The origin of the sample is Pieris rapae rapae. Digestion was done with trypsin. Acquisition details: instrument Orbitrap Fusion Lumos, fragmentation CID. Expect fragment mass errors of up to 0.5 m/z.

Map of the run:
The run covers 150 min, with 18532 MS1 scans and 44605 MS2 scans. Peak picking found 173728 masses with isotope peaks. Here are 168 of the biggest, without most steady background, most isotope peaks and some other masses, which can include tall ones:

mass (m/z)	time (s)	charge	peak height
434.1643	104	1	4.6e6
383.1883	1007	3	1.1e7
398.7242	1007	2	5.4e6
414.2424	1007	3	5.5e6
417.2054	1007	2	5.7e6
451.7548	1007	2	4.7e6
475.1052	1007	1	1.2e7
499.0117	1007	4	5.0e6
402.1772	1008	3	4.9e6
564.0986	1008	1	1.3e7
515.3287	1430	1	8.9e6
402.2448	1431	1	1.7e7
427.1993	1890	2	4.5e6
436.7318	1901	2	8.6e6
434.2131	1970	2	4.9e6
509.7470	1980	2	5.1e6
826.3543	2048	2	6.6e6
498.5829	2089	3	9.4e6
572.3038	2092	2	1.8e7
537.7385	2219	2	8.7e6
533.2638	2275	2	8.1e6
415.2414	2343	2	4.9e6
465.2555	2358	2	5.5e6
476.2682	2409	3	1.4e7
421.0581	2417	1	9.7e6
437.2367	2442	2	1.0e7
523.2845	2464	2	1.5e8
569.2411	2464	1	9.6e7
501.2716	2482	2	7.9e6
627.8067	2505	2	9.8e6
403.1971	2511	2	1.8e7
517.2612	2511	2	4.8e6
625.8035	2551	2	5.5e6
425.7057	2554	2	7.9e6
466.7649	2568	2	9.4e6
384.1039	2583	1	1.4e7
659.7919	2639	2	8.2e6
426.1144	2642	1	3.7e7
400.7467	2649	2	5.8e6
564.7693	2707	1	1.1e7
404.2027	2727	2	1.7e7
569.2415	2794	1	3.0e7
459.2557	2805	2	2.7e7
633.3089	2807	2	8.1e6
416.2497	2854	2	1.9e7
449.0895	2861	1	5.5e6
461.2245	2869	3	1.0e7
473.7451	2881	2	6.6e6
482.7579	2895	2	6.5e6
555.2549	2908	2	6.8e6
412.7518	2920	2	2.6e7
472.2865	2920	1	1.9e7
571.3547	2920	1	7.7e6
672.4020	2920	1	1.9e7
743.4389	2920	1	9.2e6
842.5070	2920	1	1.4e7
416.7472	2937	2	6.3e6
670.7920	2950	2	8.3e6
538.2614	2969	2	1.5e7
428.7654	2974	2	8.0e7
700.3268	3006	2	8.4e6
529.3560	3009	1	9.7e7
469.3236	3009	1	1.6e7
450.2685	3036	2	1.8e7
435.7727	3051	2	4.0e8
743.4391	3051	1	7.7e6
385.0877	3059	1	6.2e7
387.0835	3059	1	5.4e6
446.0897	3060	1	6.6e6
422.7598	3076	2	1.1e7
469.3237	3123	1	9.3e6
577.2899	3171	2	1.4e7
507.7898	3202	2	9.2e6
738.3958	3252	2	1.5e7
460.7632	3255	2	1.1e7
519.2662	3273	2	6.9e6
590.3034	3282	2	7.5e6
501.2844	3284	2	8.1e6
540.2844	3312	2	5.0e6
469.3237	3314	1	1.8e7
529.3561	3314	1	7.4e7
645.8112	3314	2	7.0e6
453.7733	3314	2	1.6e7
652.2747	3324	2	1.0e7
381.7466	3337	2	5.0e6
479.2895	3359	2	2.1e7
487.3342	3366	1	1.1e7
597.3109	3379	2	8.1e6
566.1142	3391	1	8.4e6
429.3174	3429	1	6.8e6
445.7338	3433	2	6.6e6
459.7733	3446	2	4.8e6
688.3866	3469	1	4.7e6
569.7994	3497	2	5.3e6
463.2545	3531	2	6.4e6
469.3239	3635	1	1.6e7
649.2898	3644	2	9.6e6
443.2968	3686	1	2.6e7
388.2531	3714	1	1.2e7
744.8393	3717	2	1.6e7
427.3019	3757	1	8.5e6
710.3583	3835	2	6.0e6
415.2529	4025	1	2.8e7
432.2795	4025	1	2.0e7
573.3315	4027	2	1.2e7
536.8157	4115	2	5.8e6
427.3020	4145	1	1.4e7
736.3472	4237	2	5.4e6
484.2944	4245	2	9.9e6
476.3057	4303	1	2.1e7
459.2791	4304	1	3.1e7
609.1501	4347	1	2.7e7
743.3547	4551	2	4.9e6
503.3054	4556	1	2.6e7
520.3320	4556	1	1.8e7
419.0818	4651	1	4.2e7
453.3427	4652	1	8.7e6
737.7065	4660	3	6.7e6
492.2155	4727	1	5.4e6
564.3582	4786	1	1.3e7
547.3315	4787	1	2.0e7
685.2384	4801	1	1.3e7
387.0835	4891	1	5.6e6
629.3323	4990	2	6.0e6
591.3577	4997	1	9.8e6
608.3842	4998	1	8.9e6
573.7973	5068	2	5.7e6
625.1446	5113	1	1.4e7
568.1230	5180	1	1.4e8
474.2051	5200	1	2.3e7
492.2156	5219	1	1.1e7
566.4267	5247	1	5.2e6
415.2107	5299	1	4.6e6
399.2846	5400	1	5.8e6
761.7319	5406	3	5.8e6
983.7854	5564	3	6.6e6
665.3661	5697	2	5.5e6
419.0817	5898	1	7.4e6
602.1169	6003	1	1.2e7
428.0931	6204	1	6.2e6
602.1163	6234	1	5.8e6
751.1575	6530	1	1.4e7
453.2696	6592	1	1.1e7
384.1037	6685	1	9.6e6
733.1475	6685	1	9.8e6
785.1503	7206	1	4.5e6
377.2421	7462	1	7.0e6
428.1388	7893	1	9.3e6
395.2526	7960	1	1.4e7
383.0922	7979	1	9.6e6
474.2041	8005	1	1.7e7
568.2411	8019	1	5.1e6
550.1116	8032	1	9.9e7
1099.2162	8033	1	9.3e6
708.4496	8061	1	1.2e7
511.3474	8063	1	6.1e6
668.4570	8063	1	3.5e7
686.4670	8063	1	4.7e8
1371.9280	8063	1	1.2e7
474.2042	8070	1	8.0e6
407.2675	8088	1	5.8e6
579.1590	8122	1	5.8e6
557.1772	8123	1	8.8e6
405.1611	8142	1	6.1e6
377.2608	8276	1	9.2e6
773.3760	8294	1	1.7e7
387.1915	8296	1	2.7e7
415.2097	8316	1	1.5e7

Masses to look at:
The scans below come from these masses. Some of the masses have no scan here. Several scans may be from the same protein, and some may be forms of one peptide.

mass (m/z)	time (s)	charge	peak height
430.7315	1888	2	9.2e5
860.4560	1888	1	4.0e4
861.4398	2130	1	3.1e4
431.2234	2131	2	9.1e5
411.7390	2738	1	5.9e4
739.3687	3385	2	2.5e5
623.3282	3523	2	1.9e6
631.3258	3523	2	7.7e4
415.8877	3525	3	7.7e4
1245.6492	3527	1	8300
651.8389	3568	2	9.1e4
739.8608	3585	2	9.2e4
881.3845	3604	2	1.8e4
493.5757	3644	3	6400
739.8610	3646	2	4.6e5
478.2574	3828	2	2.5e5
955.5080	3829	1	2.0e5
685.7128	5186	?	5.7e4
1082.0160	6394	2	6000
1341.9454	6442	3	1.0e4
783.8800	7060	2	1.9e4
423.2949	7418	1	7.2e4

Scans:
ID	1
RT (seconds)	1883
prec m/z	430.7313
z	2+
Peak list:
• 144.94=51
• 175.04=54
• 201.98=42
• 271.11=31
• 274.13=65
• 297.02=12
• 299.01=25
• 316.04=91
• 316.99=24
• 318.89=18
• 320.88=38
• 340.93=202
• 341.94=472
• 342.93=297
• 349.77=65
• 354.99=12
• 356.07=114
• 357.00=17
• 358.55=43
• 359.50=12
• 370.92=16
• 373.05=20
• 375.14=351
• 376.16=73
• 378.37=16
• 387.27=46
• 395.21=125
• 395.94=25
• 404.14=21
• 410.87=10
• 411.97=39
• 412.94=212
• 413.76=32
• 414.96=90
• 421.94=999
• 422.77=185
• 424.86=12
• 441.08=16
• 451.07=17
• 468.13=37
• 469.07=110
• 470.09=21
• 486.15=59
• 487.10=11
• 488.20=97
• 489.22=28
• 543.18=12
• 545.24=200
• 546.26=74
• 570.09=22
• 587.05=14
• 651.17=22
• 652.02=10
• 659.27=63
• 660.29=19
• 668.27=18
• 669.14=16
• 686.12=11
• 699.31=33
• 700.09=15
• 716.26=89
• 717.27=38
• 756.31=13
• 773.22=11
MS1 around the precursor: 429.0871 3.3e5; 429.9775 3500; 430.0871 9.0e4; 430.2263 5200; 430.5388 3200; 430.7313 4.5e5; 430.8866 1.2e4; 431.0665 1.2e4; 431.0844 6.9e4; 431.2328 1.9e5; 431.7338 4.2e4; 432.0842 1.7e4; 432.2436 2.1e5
Peaks accounted for: 175.04: y1 +R, 274.13: y2 +V, 375.14: y3 +T, 488.20: y4 +L, 545.24: y5 +G, 659.27: y6 +N, 716.26: y7 +G, 387.27: y8++ +G, 144.94: b2 +SG, 201.98: b3 +G, 316.04: b4 +N, 373.05: b5 +G, 486.15: b6 +L, 699.31: y7-NH3, 299.01: b4-NH3, 356.07: b5-NH3, 468.13: b6-H2O, 469.07: b6-NH3, 570.09: b7-NH3, 421.94: prec-H2O++, 357.00: b5-NH3 13C, 376.16: y3 13C, 470.09: b6-NH3 13C, 487.10: b6 13C, 489.22: y4 13C, 546.26: y5 13C, 660.29: y6 13C, 717.27: y7 13C
What it could be:
- SGGNGLTVR - firm, 99%
Source protein: Uncharacterized protein (PMACD_LOCUS7006, A0A821S3K4, Pieris macdunnoughi)

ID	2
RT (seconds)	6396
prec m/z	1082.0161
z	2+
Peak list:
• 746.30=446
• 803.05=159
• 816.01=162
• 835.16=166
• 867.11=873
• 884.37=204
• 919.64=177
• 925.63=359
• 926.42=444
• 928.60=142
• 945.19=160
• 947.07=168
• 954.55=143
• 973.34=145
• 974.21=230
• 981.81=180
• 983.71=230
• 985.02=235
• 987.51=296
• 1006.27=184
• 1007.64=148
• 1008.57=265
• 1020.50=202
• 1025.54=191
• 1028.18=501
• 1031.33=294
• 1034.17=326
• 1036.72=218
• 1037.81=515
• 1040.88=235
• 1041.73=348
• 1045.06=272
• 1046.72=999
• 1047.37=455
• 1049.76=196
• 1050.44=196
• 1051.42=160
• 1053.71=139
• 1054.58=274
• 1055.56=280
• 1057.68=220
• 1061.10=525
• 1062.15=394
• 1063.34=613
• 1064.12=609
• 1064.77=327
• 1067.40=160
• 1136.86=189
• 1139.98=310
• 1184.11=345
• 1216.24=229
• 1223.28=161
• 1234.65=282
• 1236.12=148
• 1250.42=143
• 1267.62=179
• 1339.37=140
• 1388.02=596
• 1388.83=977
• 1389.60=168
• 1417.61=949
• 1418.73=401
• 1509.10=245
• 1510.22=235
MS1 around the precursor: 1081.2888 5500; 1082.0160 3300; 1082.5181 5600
Peaks accounted for: -
What it could be: unassigned

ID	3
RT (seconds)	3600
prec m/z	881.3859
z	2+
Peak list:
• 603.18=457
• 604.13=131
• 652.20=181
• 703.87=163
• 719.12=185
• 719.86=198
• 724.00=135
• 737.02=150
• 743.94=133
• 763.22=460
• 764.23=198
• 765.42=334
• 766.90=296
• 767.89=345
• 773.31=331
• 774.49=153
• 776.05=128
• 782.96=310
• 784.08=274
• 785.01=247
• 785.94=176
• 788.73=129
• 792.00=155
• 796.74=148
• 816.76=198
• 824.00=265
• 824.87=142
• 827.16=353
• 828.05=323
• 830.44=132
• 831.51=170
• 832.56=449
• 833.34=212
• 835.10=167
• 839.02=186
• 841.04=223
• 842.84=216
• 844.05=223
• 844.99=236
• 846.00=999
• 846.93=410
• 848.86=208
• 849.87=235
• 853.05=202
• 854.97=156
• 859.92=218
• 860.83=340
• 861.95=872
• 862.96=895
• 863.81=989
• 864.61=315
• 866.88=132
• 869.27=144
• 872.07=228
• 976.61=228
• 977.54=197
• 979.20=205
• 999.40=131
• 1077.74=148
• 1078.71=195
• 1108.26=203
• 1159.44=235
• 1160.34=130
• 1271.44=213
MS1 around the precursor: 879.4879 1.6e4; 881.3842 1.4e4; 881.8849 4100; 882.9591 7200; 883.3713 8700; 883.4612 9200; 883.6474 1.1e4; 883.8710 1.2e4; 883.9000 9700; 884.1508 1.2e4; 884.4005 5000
Peaks accounted for: 603.18: y5, 763.22: y6 +C(+57.02), 979.20: y8 +SE, 1108.26: y9 +E, 1271.44: y10 +Y, 999.40: b8, 1159.44: b9 +C(+57.02), 765.42: b6-H2O or y12-H2O++, 604.13: y5 13C, 764.23: y6 13C, 1160.34: b9 13C
What it could be:
- LTIYYESEC(+57.02)PDSER - good, 90%
Source protein: Gamma-interferon-inducible lysosomal thiol reductase-like (A0A220K8M1, Pieris rapae)

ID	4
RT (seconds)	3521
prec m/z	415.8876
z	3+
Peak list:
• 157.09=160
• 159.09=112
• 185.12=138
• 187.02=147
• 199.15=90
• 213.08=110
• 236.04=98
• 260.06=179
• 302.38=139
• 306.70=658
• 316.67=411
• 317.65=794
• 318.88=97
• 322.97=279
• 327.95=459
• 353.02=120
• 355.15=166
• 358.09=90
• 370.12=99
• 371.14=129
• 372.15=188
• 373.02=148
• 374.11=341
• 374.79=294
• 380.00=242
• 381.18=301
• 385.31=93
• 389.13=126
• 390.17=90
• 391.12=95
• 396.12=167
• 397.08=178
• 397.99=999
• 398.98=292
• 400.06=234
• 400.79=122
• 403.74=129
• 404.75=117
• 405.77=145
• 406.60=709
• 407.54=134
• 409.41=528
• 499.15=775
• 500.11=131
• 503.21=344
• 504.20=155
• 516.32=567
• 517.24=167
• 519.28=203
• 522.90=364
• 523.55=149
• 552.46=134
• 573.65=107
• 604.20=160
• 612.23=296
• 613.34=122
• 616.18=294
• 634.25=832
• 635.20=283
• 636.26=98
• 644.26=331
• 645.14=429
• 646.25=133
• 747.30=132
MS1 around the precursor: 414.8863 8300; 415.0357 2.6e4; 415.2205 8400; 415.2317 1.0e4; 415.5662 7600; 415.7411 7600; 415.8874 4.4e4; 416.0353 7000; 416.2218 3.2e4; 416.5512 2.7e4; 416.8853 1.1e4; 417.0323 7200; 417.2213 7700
Peaks accounted for: 260.06: y2 +IK, 374.11: y3 +N, 503.21: y4 +E, 634.25: y5 +M, 317.65: y5++, 747.30: y6 +L, 552.46: y9++ +QEV, 499.15: b5, 612.23: b6 +L, 306.70: b6++, 372.15: b7++ or a4, 500.11: b5 13C, 504.20: y4 13C, 613.34: b6 13C, 635.20: y5 13C
What it could be:
- AAQEVLMENIK - firm, 99%
Source protein: Uncharacterized protein (PMACD_LOCUS7006, A0A821S3K4, Pieris macdunnoughi)

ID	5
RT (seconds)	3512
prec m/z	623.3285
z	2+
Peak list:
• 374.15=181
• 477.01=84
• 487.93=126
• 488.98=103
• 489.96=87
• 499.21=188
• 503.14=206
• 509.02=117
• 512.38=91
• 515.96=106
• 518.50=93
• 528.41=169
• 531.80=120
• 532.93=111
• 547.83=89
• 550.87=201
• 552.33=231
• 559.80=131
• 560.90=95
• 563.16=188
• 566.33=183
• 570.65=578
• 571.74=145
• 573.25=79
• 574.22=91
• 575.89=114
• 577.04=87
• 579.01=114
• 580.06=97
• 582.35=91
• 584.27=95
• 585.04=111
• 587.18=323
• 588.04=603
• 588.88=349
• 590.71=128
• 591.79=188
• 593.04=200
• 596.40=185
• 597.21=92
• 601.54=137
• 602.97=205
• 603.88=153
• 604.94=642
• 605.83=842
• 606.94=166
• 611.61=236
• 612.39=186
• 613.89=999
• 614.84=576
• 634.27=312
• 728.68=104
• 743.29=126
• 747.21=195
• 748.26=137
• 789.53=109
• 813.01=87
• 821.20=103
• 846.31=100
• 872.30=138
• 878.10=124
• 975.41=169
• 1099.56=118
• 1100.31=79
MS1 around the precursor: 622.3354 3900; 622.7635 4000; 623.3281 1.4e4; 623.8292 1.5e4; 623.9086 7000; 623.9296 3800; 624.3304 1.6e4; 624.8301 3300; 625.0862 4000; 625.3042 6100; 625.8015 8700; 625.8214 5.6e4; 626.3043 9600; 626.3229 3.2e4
Same neutral mass as scan 4, at another charge and at about the same time. The peaks in common include that scan's b5, y3, y4, y5, y6 and y9++.
Peaks accounted for: 374.15: y3 +NIK, 503.14: y4 +E, 634.27: y5 +M, 747.21: y6 +L, 846.31: y7 +V, 975.41: y8 +E, 552.33: y9++ +Q, 588.04: y10++ +A, 499.21: b5, 743.29: b7 +LM, 872.30: b8 +E, 1099.56: b10 +NI, 613.89: prec-H2O++
What it could be:
- AAQEVLMENIK - firm, 99%
Source protein: Uncharacterized protein (PMACD_LOCUS7006, A0A821S3K4, Pieris macdunnoughi)

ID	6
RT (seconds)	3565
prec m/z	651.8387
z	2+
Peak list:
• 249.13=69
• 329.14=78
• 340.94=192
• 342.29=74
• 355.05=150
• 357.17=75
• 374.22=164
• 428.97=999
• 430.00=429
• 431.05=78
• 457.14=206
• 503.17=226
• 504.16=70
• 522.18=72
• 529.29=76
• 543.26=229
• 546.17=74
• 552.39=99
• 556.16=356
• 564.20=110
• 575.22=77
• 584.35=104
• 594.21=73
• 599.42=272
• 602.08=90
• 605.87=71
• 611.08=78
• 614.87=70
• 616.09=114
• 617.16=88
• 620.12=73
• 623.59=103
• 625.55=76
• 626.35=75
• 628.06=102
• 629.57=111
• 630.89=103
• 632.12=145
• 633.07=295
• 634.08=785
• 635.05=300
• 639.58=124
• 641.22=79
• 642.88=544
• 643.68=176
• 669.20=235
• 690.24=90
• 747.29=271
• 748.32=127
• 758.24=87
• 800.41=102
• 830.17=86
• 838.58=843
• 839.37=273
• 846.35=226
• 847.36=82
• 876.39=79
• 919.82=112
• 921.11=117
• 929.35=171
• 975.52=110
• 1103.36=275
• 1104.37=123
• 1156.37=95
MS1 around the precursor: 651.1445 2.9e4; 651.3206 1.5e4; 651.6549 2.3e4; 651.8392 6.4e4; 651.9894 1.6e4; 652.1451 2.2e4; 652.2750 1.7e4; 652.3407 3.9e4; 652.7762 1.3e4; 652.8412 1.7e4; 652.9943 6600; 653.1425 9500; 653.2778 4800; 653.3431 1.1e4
Against scan 5, the neutral mass is about 57.02 Da heavier. Shared peaks include scan 5's y4, y5, y6, y7, y8 and y9++. Shifted by that mass: that scan's b5 to 556.16, b7 to 800.41, b8 to 929.35, b10 to 1156.37.
Peaks accounted for: 503.17: y4, 634.08: y5 +M, 747.29: y6 +L, 846.35: y7 +V, 975.52: y8 +E, 1103.36: y9 +Q, 552.39: y9++, 457.14: b4, 556.16: b5 +V, 669.20: b6 +L, 800.41: b7 +M, 929.35: b8 +E, 1156.37: b10 +NI, 357.17: y3-NH3, 641.22: a6, 374.22: y3 or y6++, 642.88: prec-H2O++, 504.16: y4 13C, 635.05: y5 13C, 748.32: y6 13C, 847.36: y7 13C, 1104.37: y9 13C
What it could be:
- (+57.02)-AAQEVLMENIK - fair, 70%
- none of these - speculative, 30%
Source protein: Uncharacterized protein (PMACD_LOCUS7006, A0A821S3K4, Pieris macdunnoughi), if the peptide is right

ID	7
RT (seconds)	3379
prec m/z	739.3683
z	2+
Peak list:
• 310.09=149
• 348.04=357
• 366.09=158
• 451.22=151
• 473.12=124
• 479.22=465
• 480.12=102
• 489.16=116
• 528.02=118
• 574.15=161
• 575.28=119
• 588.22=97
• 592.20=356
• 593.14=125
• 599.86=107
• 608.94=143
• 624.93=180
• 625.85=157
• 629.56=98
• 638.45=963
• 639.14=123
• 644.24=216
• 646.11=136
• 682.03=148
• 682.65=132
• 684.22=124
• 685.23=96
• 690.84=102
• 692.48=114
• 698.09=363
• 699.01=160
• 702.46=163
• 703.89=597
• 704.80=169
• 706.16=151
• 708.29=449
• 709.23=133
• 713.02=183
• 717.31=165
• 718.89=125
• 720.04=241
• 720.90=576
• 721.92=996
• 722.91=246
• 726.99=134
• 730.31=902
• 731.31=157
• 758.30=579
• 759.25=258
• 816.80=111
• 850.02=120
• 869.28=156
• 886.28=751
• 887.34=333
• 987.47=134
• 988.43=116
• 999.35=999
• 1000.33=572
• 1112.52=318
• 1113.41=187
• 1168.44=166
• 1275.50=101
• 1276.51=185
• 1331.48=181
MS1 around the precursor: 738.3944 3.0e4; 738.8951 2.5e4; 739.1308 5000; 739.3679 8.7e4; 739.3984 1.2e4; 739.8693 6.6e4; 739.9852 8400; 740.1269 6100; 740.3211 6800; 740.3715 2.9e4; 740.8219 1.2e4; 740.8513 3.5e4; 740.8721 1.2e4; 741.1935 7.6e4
Peaks accounted for: 310.09: y2 +YK, 473.12: y3 +Y, 644.24: y5 +GN, 758.30: y6 +N, 886.28: y7 +Q, 999.35: y8 +I, 1112.52: y9 +I, 1275.50: y10 +Y, 638.45: y10++, 366.09: b3 +TTY, 479.22: b4 +I, 592.20: b5 +I, 1168.44: b10, 1331.48: b11 +Y, 869.28: y7-NH3, 348.04: b3-H2O, 574.15: b5-H2O, 987.47: b9-H2O, 451.22: a4, 730.31: prec-H2O++, 480.12: b4 13C, 593.14: b5 13C, 759.25: y6 13C, 887.34: y7 13C, 1000.33: y8 13C, 1113.41: y9 13C
What it could be:
- TTYIIQNGNYYK - firm, 99%
Source protein: Uncharacterized protein (PMACD_LOCUS7006, A0A821S3K4, Pieris macdunnoughi)

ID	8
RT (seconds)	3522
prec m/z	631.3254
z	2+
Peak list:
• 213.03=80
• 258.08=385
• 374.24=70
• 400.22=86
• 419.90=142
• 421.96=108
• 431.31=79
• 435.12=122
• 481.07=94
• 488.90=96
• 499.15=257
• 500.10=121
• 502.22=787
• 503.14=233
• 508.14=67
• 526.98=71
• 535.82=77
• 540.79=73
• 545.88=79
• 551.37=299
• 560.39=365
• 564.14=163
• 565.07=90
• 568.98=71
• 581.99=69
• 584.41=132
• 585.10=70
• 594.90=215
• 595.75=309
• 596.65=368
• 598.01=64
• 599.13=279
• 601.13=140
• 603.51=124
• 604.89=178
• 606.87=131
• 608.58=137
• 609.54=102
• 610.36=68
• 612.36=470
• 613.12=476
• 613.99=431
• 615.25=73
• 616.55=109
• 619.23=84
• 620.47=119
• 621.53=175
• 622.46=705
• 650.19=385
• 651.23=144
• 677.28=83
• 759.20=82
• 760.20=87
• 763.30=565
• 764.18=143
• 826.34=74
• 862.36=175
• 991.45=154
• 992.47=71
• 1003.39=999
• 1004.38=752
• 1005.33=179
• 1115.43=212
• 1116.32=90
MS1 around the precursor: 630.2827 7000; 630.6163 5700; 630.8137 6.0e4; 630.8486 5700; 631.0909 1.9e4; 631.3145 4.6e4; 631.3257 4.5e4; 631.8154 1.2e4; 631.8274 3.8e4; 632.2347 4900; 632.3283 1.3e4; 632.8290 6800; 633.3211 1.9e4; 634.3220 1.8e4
Against scan 5, the neutral mass is about 15.99 Da heavier. Shared peaks include scan 5's b5, y3 and y4. Shifted by that mass: scan 5's b7 to 759.20, b10 to 1115.43, y5 to 650.19, y6 to 763.30, y7 to 862.36.
Peaks accounted for: 374.24: y3 +NIK, 503.14: y4 +E, 650.19: y5 +M(+15.99), 763.30: y6 +L, 862.36: y7 +V, 991.45: y8 +E, 560.39: y9++ +Q, 595.75: y10++ +A, 400.22: b4, 499.15: b5 +V, 612.36: b6 +L, 759.20: b7 +M(+15.99), 1115.43: b10 +ENI, 551.37: y9-H2O++, 481.07: b5-H2O, 622.46: prec-H2O++, 651.23: y5 13C, 764.18: y6 13C, 992.47: y8 13C, 1116.32: b10 13C
What it could be:
- AAQEVLM(+15.99)ENIK - firm, 99%
Source protein: Uncharacterized protein (PMACD_LOCUS7006, A0A821S3K4, Pieris macdunnoughi)

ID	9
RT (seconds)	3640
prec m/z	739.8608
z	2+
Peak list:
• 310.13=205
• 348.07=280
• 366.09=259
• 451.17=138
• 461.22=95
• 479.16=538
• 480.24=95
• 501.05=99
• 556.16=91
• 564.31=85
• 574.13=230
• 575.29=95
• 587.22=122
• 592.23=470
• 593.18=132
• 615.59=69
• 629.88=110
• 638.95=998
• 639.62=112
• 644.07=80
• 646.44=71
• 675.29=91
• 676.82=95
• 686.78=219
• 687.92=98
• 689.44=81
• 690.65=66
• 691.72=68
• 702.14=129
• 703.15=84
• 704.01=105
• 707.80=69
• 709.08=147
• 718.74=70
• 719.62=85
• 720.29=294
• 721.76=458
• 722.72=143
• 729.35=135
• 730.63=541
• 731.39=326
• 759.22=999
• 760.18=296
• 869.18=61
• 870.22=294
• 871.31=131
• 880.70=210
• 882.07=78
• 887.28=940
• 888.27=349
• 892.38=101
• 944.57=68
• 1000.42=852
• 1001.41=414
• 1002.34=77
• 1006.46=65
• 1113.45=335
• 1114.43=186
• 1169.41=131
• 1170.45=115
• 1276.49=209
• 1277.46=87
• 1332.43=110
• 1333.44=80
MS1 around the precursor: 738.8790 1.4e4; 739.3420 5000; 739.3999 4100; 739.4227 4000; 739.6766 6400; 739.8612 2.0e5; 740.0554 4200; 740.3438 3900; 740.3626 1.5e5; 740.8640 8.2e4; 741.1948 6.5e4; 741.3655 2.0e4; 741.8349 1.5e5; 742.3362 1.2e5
Against scan 7, this peptide measures about 0.99 Da heavier. Recurring here: that scan's b3, b4, b5, y2, y5 and y10++.
Peaks accounted for: 310.13: y2 +YK, 587.22: y4 +NY, 644.07: y5 +G, 759.22: y6 +N(+0.98), 887.28: y7 +Q, 1000.42: y8 +I, 1113.45: y9 +I, 1276.49: y10 +Y, 638.95: y10++, 689.44: y11++ +T, 366.09: b3 +TTY, 479.16: b4 +I, 592.23: b5 +I, 720.29: b6 +Q, 892.38: b8 +N(+0.98)G, 1006.46: b9 +N, 1169.41: b10 +Y, 1332.43: b11 +Y, 348.07: b3-H2O, 461.22: b4-H2O, 451.17: a4, 564.31: a5, 730.63: prec-H2O++, 480.24: b4 13C, 593.18: b5 13C, 760.18: y6 13C, 888.27: y7 13C, 1001.41: y8 13C, 1114.43: y9 13C, 1170.45: b10 13C, 1277.46: y10 13C, 1333.44: b11 13C
What it could be:
- TTYIIQN(+0.98)GNYYK - firm, 98%
Source protein: Uncharacterized protein (PMACD_LOCUS7006, A0A821S3K4, Pieris macdunnoughi)

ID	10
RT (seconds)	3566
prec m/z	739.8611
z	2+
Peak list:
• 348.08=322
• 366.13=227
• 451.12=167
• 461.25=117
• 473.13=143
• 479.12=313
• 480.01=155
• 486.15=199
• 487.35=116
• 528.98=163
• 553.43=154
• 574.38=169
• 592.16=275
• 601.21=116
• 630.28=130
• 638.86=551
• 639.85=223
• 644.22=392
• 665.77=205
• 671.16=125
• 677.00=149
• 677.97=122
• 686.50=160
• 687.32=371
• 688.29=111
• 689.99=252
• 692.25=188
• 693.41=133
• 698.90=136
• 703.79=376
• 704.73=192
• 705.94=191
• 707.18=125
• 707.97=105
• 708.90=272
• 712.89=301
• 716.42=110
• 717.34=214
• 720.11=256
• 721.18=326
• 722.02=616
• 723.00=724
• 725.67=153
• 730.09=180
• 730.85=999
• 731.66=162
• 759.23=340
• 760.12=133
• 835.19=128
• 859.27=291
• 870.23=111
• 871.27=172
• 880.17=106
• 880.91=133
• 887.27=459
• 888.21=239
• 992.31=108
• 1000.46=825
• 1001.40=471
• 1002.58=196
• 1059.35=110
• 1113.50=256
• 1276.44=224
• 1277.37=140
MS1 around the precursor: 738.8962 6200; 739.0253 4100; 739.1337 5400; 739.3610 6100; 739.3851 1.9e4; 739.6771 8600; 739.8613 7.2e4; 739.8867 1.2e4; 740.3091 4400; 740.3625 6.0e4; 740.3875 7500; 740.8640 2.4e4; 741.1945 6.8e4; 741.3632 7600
The same precursor as scan 9. Shared peaks include that scan's b6, y5, y6, y7, y8, y9, y10 and y10++.
Peaks accounted for: 473.13: y3 +YYK, 644.22: y5 +GN, 759.23: y6 +N(+0.98), 887.27: y7 +Q, 1000.46: y8 +I, 1113.50: y9 +I, 1276.44: y10 +Y, 638.86: y10++, 366.13: b3 +TTY, 479.12: b4 +I, 592.16: b5 +I, 720.11: b6 +Q, 835.19: b7 +N(+0.98), 870.23: y7-NH3, 348.08: b3-H2O, 461.25: b4-H2O, 451.12: a4, 730.85: prec-H2O++, 760.12: y6 13C, 888.21: y7 13C, 1001.40: y8 13C, 1277.37: y10 13C
What it could be:
- TTYIIQN(+0.98)GNYYK - firm, 98%
Source protein: Uncharacterized protein (PMACD_LOCUS7006, A0A821S3K4, Pieris macdunnoughi)

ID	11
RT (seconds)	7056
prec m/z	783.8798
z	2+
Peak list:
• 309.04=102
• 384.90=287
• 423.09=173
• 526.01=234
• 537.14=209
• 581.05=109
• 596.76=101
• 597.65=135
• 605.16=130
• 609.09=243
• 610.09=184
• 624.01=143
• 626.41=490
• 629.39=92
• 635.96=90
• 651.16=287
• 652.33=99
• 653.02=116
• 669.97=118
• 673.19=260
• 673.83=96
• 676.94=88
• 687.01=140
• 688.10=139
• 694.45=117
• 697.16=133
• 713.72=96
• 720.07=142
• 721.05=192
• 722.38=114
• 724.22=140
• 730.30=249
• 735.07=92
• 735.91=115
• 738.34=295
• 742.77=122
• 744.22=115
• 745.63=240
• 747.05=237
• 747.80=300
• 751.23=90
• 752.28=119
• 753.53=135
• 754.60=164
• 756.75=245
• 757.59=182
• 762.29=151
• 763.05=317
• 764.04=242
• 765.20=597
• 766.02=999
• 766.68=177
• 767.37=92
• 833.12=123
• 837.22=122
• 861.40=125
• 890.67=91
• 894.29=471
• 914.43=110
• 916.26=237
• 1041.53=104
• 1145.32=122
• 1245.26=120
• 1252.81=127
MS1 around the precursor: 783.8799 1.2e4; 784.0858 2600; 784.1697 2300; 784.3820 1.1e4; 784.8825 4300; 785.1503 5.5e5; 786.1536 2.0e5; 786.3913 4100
Peaks accounted for: 423.09: y3 +TFR, 651.16: y5 +DL, 837.22: y6 +W, 894.29: y7 +G, 626.41: y10++ +PLF, 526.01: b5, 673.19: b6 +F, 730.30: b7 +G, 916.26: b8 +W, 652.33: y5 13C
What it could be:
- (+42.01)-ASDPLFGWDLTFR - firm, 99%
Source protein: Proteasome inhibitor PI31 subunit (PIBRA_LOCUS1612, A0A9P0X3J9, Pieris brassicae)

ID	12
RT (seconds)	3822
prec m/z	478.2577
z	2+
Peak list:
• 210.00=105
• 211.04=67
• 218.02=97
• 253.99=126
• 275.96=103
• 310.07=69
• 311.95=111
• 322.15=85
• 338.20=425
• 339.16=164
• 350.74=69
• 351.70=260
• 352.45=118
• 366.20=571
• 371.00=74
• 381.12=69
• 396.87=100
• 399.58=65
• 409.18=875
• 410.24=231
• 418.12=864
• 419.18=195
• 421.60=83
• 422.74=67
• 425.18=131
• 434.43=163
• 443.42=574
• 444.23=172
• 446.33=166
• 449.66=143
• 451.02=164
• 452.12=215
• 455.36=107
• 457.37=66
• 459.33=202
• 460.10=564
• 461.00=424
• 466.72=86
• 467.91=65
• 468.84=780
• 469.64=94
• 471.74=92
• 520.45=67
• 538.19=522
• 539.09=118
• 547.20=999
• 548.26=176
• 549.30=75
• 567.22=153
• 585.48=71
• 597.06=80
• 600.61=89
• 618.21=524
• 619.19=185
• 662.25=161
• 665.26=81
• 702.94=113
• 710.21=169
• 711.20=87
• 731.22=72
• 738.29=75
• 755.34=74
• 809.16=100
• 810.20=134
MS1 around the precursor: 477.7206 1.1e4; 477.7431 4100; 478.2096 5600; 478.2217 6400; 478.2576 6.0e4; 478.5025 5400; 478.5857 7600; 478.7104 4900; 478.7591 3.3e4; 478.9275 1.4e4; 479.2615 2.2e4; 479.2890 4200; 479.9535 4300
Peaks accounted for: 218.02: y2 +AK, 418.12: y4 +EA, 547.20: y5 +E, 618.21: y6 +A, 731.22: y7 +L, 366.20: y7++, 338.20: b3 +(-17.03)-QIL, 409.18: b4 +A, 538.19: b5 +E, 738.29: b7 +EA, 381.12: a4, 468.84: prec-H2O++, 410.24: b4 13C, 419.18: y4 13C, 539.09: b5 13C, 548.26: y5 13C, 619.19: y6 13C
What it could be:
- (-17.03)-QILAEEAAK - firm, 99%
Source protein: Uncharacterized protein (PMACD_LOCUS7006, A0A821S3K4, Pieris macdunnoughi)

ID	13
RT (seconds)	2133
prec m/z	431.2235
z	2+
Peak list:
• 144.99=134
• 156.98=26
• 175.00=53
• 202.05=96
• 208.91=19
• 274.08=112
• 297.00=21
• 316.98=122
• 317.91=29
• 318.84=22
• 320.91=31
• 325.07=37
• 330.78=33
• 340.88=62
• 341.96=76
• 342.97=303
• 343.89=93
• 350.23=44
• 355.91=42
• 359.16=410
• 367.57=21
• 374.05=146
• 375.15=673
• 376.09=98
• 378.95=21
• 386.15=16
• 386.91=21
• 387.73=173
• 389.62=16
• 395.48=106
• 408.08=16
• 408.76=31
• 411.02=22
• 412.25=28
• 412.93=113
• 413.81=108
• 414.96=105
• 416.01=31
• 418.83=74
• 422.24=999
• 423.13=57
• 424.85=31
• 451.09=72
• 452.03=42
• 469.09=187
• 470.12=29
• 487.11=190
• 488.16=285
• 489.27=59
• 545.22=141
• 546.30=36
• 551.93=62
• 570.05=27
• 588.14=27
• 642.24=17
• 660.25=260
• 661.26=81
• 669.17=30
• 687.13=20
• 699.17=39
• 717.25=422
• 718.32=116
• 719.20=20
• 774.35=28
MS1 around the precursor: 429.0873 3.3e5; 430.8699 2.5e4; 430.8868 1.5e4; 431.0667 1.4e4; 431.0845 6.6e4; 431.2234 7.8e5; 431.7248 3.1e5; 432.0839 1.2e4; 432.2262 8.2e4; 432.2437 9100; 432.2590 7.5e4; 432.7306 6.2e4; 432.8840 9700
Relative to scan 1, the neutral mass is about 0.98 Da heavier. Recurring here: scan 1's b2, b3, y1, y2, y3, y4, y5 and y8++.
Peaks accounted for: 175.00: y1 +R, 274.08: y2 +V, 375.15: y3 +T, 488.16: y4 +L, 545.22: y5 +G, 660.25: y6 +N(+0.98), 717.25: y7 +G, 359.16: y7++, 774.35: y8 +G, 387.73: y8++, 144.99: b2 +SG, 202.05: b3 +G, 316.98: b4 +N(+0.98), 374.05: b5 +G, 487.11: b6 +L, 588.14: b7 +T, 687.13: b8 +V, 156.98: y1-H2O, 642.24: y6-H2O, 469.09: b6-H2O, 570.05: b7-H2O, 669.17: b8-H2O, 422.24: prec-H2O++, 376.09: y3 13C, 489.27: y4 13C, 546.30: y5 13C, 661.26: y6 13C, 718.32: y7 13C
What it could be:
- SGGN(+0.98)GLTVR - firm, 99%
Source protein: Uncharacterized protein (PMACD_LOCUS7006, A0A821S3K4, Pieris macdunnoughi)

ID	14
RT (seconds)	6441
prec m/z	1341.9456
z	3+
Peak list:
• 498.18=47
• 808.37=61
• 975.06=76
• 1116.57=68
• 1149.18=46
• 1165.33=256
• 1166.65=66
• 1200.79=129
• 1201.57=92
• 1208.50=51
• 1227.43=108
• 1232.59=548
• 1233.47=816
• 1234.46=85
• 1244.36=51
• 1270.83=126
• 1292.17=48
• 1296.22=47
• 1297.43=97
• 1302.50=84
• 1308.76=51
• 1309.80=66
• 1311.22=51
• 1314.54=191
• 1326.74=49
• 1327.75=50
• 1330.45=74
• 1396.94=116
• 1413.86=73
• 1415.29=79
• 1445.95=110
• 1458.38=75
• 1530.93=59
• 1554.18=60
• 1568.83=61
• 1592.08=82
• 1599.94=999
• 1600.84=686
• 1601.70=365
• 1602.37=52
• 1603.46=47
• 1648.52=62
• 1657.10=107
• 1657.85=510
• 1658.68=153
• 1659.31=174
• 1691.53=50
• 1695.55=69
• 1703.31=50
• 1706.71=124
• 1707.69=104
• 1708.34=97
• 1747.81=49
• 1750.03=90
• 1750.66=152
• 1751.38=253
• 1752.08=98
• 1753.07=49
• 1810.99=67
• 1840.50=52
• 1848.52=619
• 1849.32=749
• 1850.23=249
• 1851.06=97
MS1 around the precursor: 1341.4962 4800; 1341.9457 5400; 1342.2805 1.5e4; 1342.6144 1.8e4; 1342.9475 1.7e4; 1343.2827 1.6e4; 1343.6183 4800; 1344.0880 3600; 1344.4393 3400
Peaks accounted for: 1326.74: y11, 1116.57: y18++, 1165.33: y19++ +P, 1200.79: y20++ +A, 1314.54: y22++ +EV, 1599.94: y27++, 1657.10: y28++ +D, 1706.71: y29++ +V, 1750.66: y30++ +S, 1848.52: y32++ +PV, 1232.59: y32+++, 808.37: b8-H2O, 1327.75: y11 13C
What it could be:
- QSIPVSVDPC(+57.02)IEAEVAPIEYSFHEGWMFC(+57.02)LGNGER - good, 90%
Source protein: Uncharacterized protein (PMACD_LOCUS7006, A0A821S3K4, Pieris macdunnoughi)

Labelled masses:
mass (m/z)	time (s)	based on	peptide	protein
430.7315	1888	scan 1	SGGNGLTVR	Uncharacterized protein (A0A821S3K4)
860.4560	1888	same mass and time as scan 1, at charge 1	SGGNGLTVR	Uncharacterized protein (A0A821S3K4)
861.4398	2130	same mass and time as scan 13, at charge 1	SGGN(+0.98)GLTVR	Uncharacterized protein (A0A821S3K4)
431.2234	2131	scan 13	SGGN(+0.98)GLTVR	Uncharacterized protein (A0A821S3K4)
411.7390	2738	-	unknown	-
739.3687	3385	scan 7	TTYIIQNGNYYK	Uncharacterized protein (A0A821S3K4)
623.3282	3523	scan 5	AAQEVLMENIK	Uncharacterized protein (A0A821S3K4)
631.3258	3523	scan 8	AAQEVLM(+15.99)ENIK	Uncharacterized protein (A0A821S3K4)
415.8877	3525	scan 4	AAQEVLMENIK	Uncharacterized protein (A0A821S3K4)
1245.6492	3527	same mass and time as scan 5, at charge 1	AAQEVLMENIK	Uncharacterized protein (A0A821S3K4)
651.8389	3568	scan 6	(+57.02)-AAQEVLMENIK (uncertain)	Uncharacterized protein (A0A821S3K4), if the peptide is right
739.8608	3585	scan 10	TTYIIQN(+0.98)GNYYK	Uncharacterized protein (A0A821S3K4)
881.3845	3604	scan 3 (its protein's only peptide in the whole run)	LTIYYESEC(+57.02)PDSER	Gamma-interferon-inducible lysosomal thiol reductase-like (A0A220K8M1) (rests on one peptide)
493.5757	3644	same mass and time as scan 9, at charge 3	TTYIIQN(+0.98)GNYYK	Uncharacterized protein (A0A821S3K4)
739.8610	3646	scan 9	TTYIIQN(+0.98)GNYYK	Uncharacterized protein (A0A821S3K4)
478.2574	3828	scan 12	(-17.03)-QILAEEAAK	Uncharacterized protein (A0A821S3K4)
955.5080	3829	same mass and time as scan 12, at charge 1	(-17.03)-QILAEEAAK	Uncharacterized protein (A0A821S3K4)
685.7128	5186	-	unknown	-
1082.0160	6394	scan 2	unknown	-
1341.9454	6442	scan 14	QSIPVSVDPC(+57.02)IEAEVAPIEYSFHEGWMFC(+57.02)LGNGER	Uncharacterized protein (A0A821S3K4)
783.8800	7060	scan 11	(+42.01)-ASDPLFGWDLTFR	Proteasome inhibitor PI31 subunit (A0A9P0X3J9)
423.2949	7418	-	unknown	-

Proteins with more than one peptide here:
- Scans 1, 4, 5, 7, 8, 9, 10, 12, 13 and 14: 5 peptides of Uncharacterized protein (PMACD_LOCUS7006, A0A821S3K4, Pieris macdunnoughi). These scans cover residues 80-88, 95-114, 123-134 and 162-196 of its 311 residues. Scan 6 may belong here too.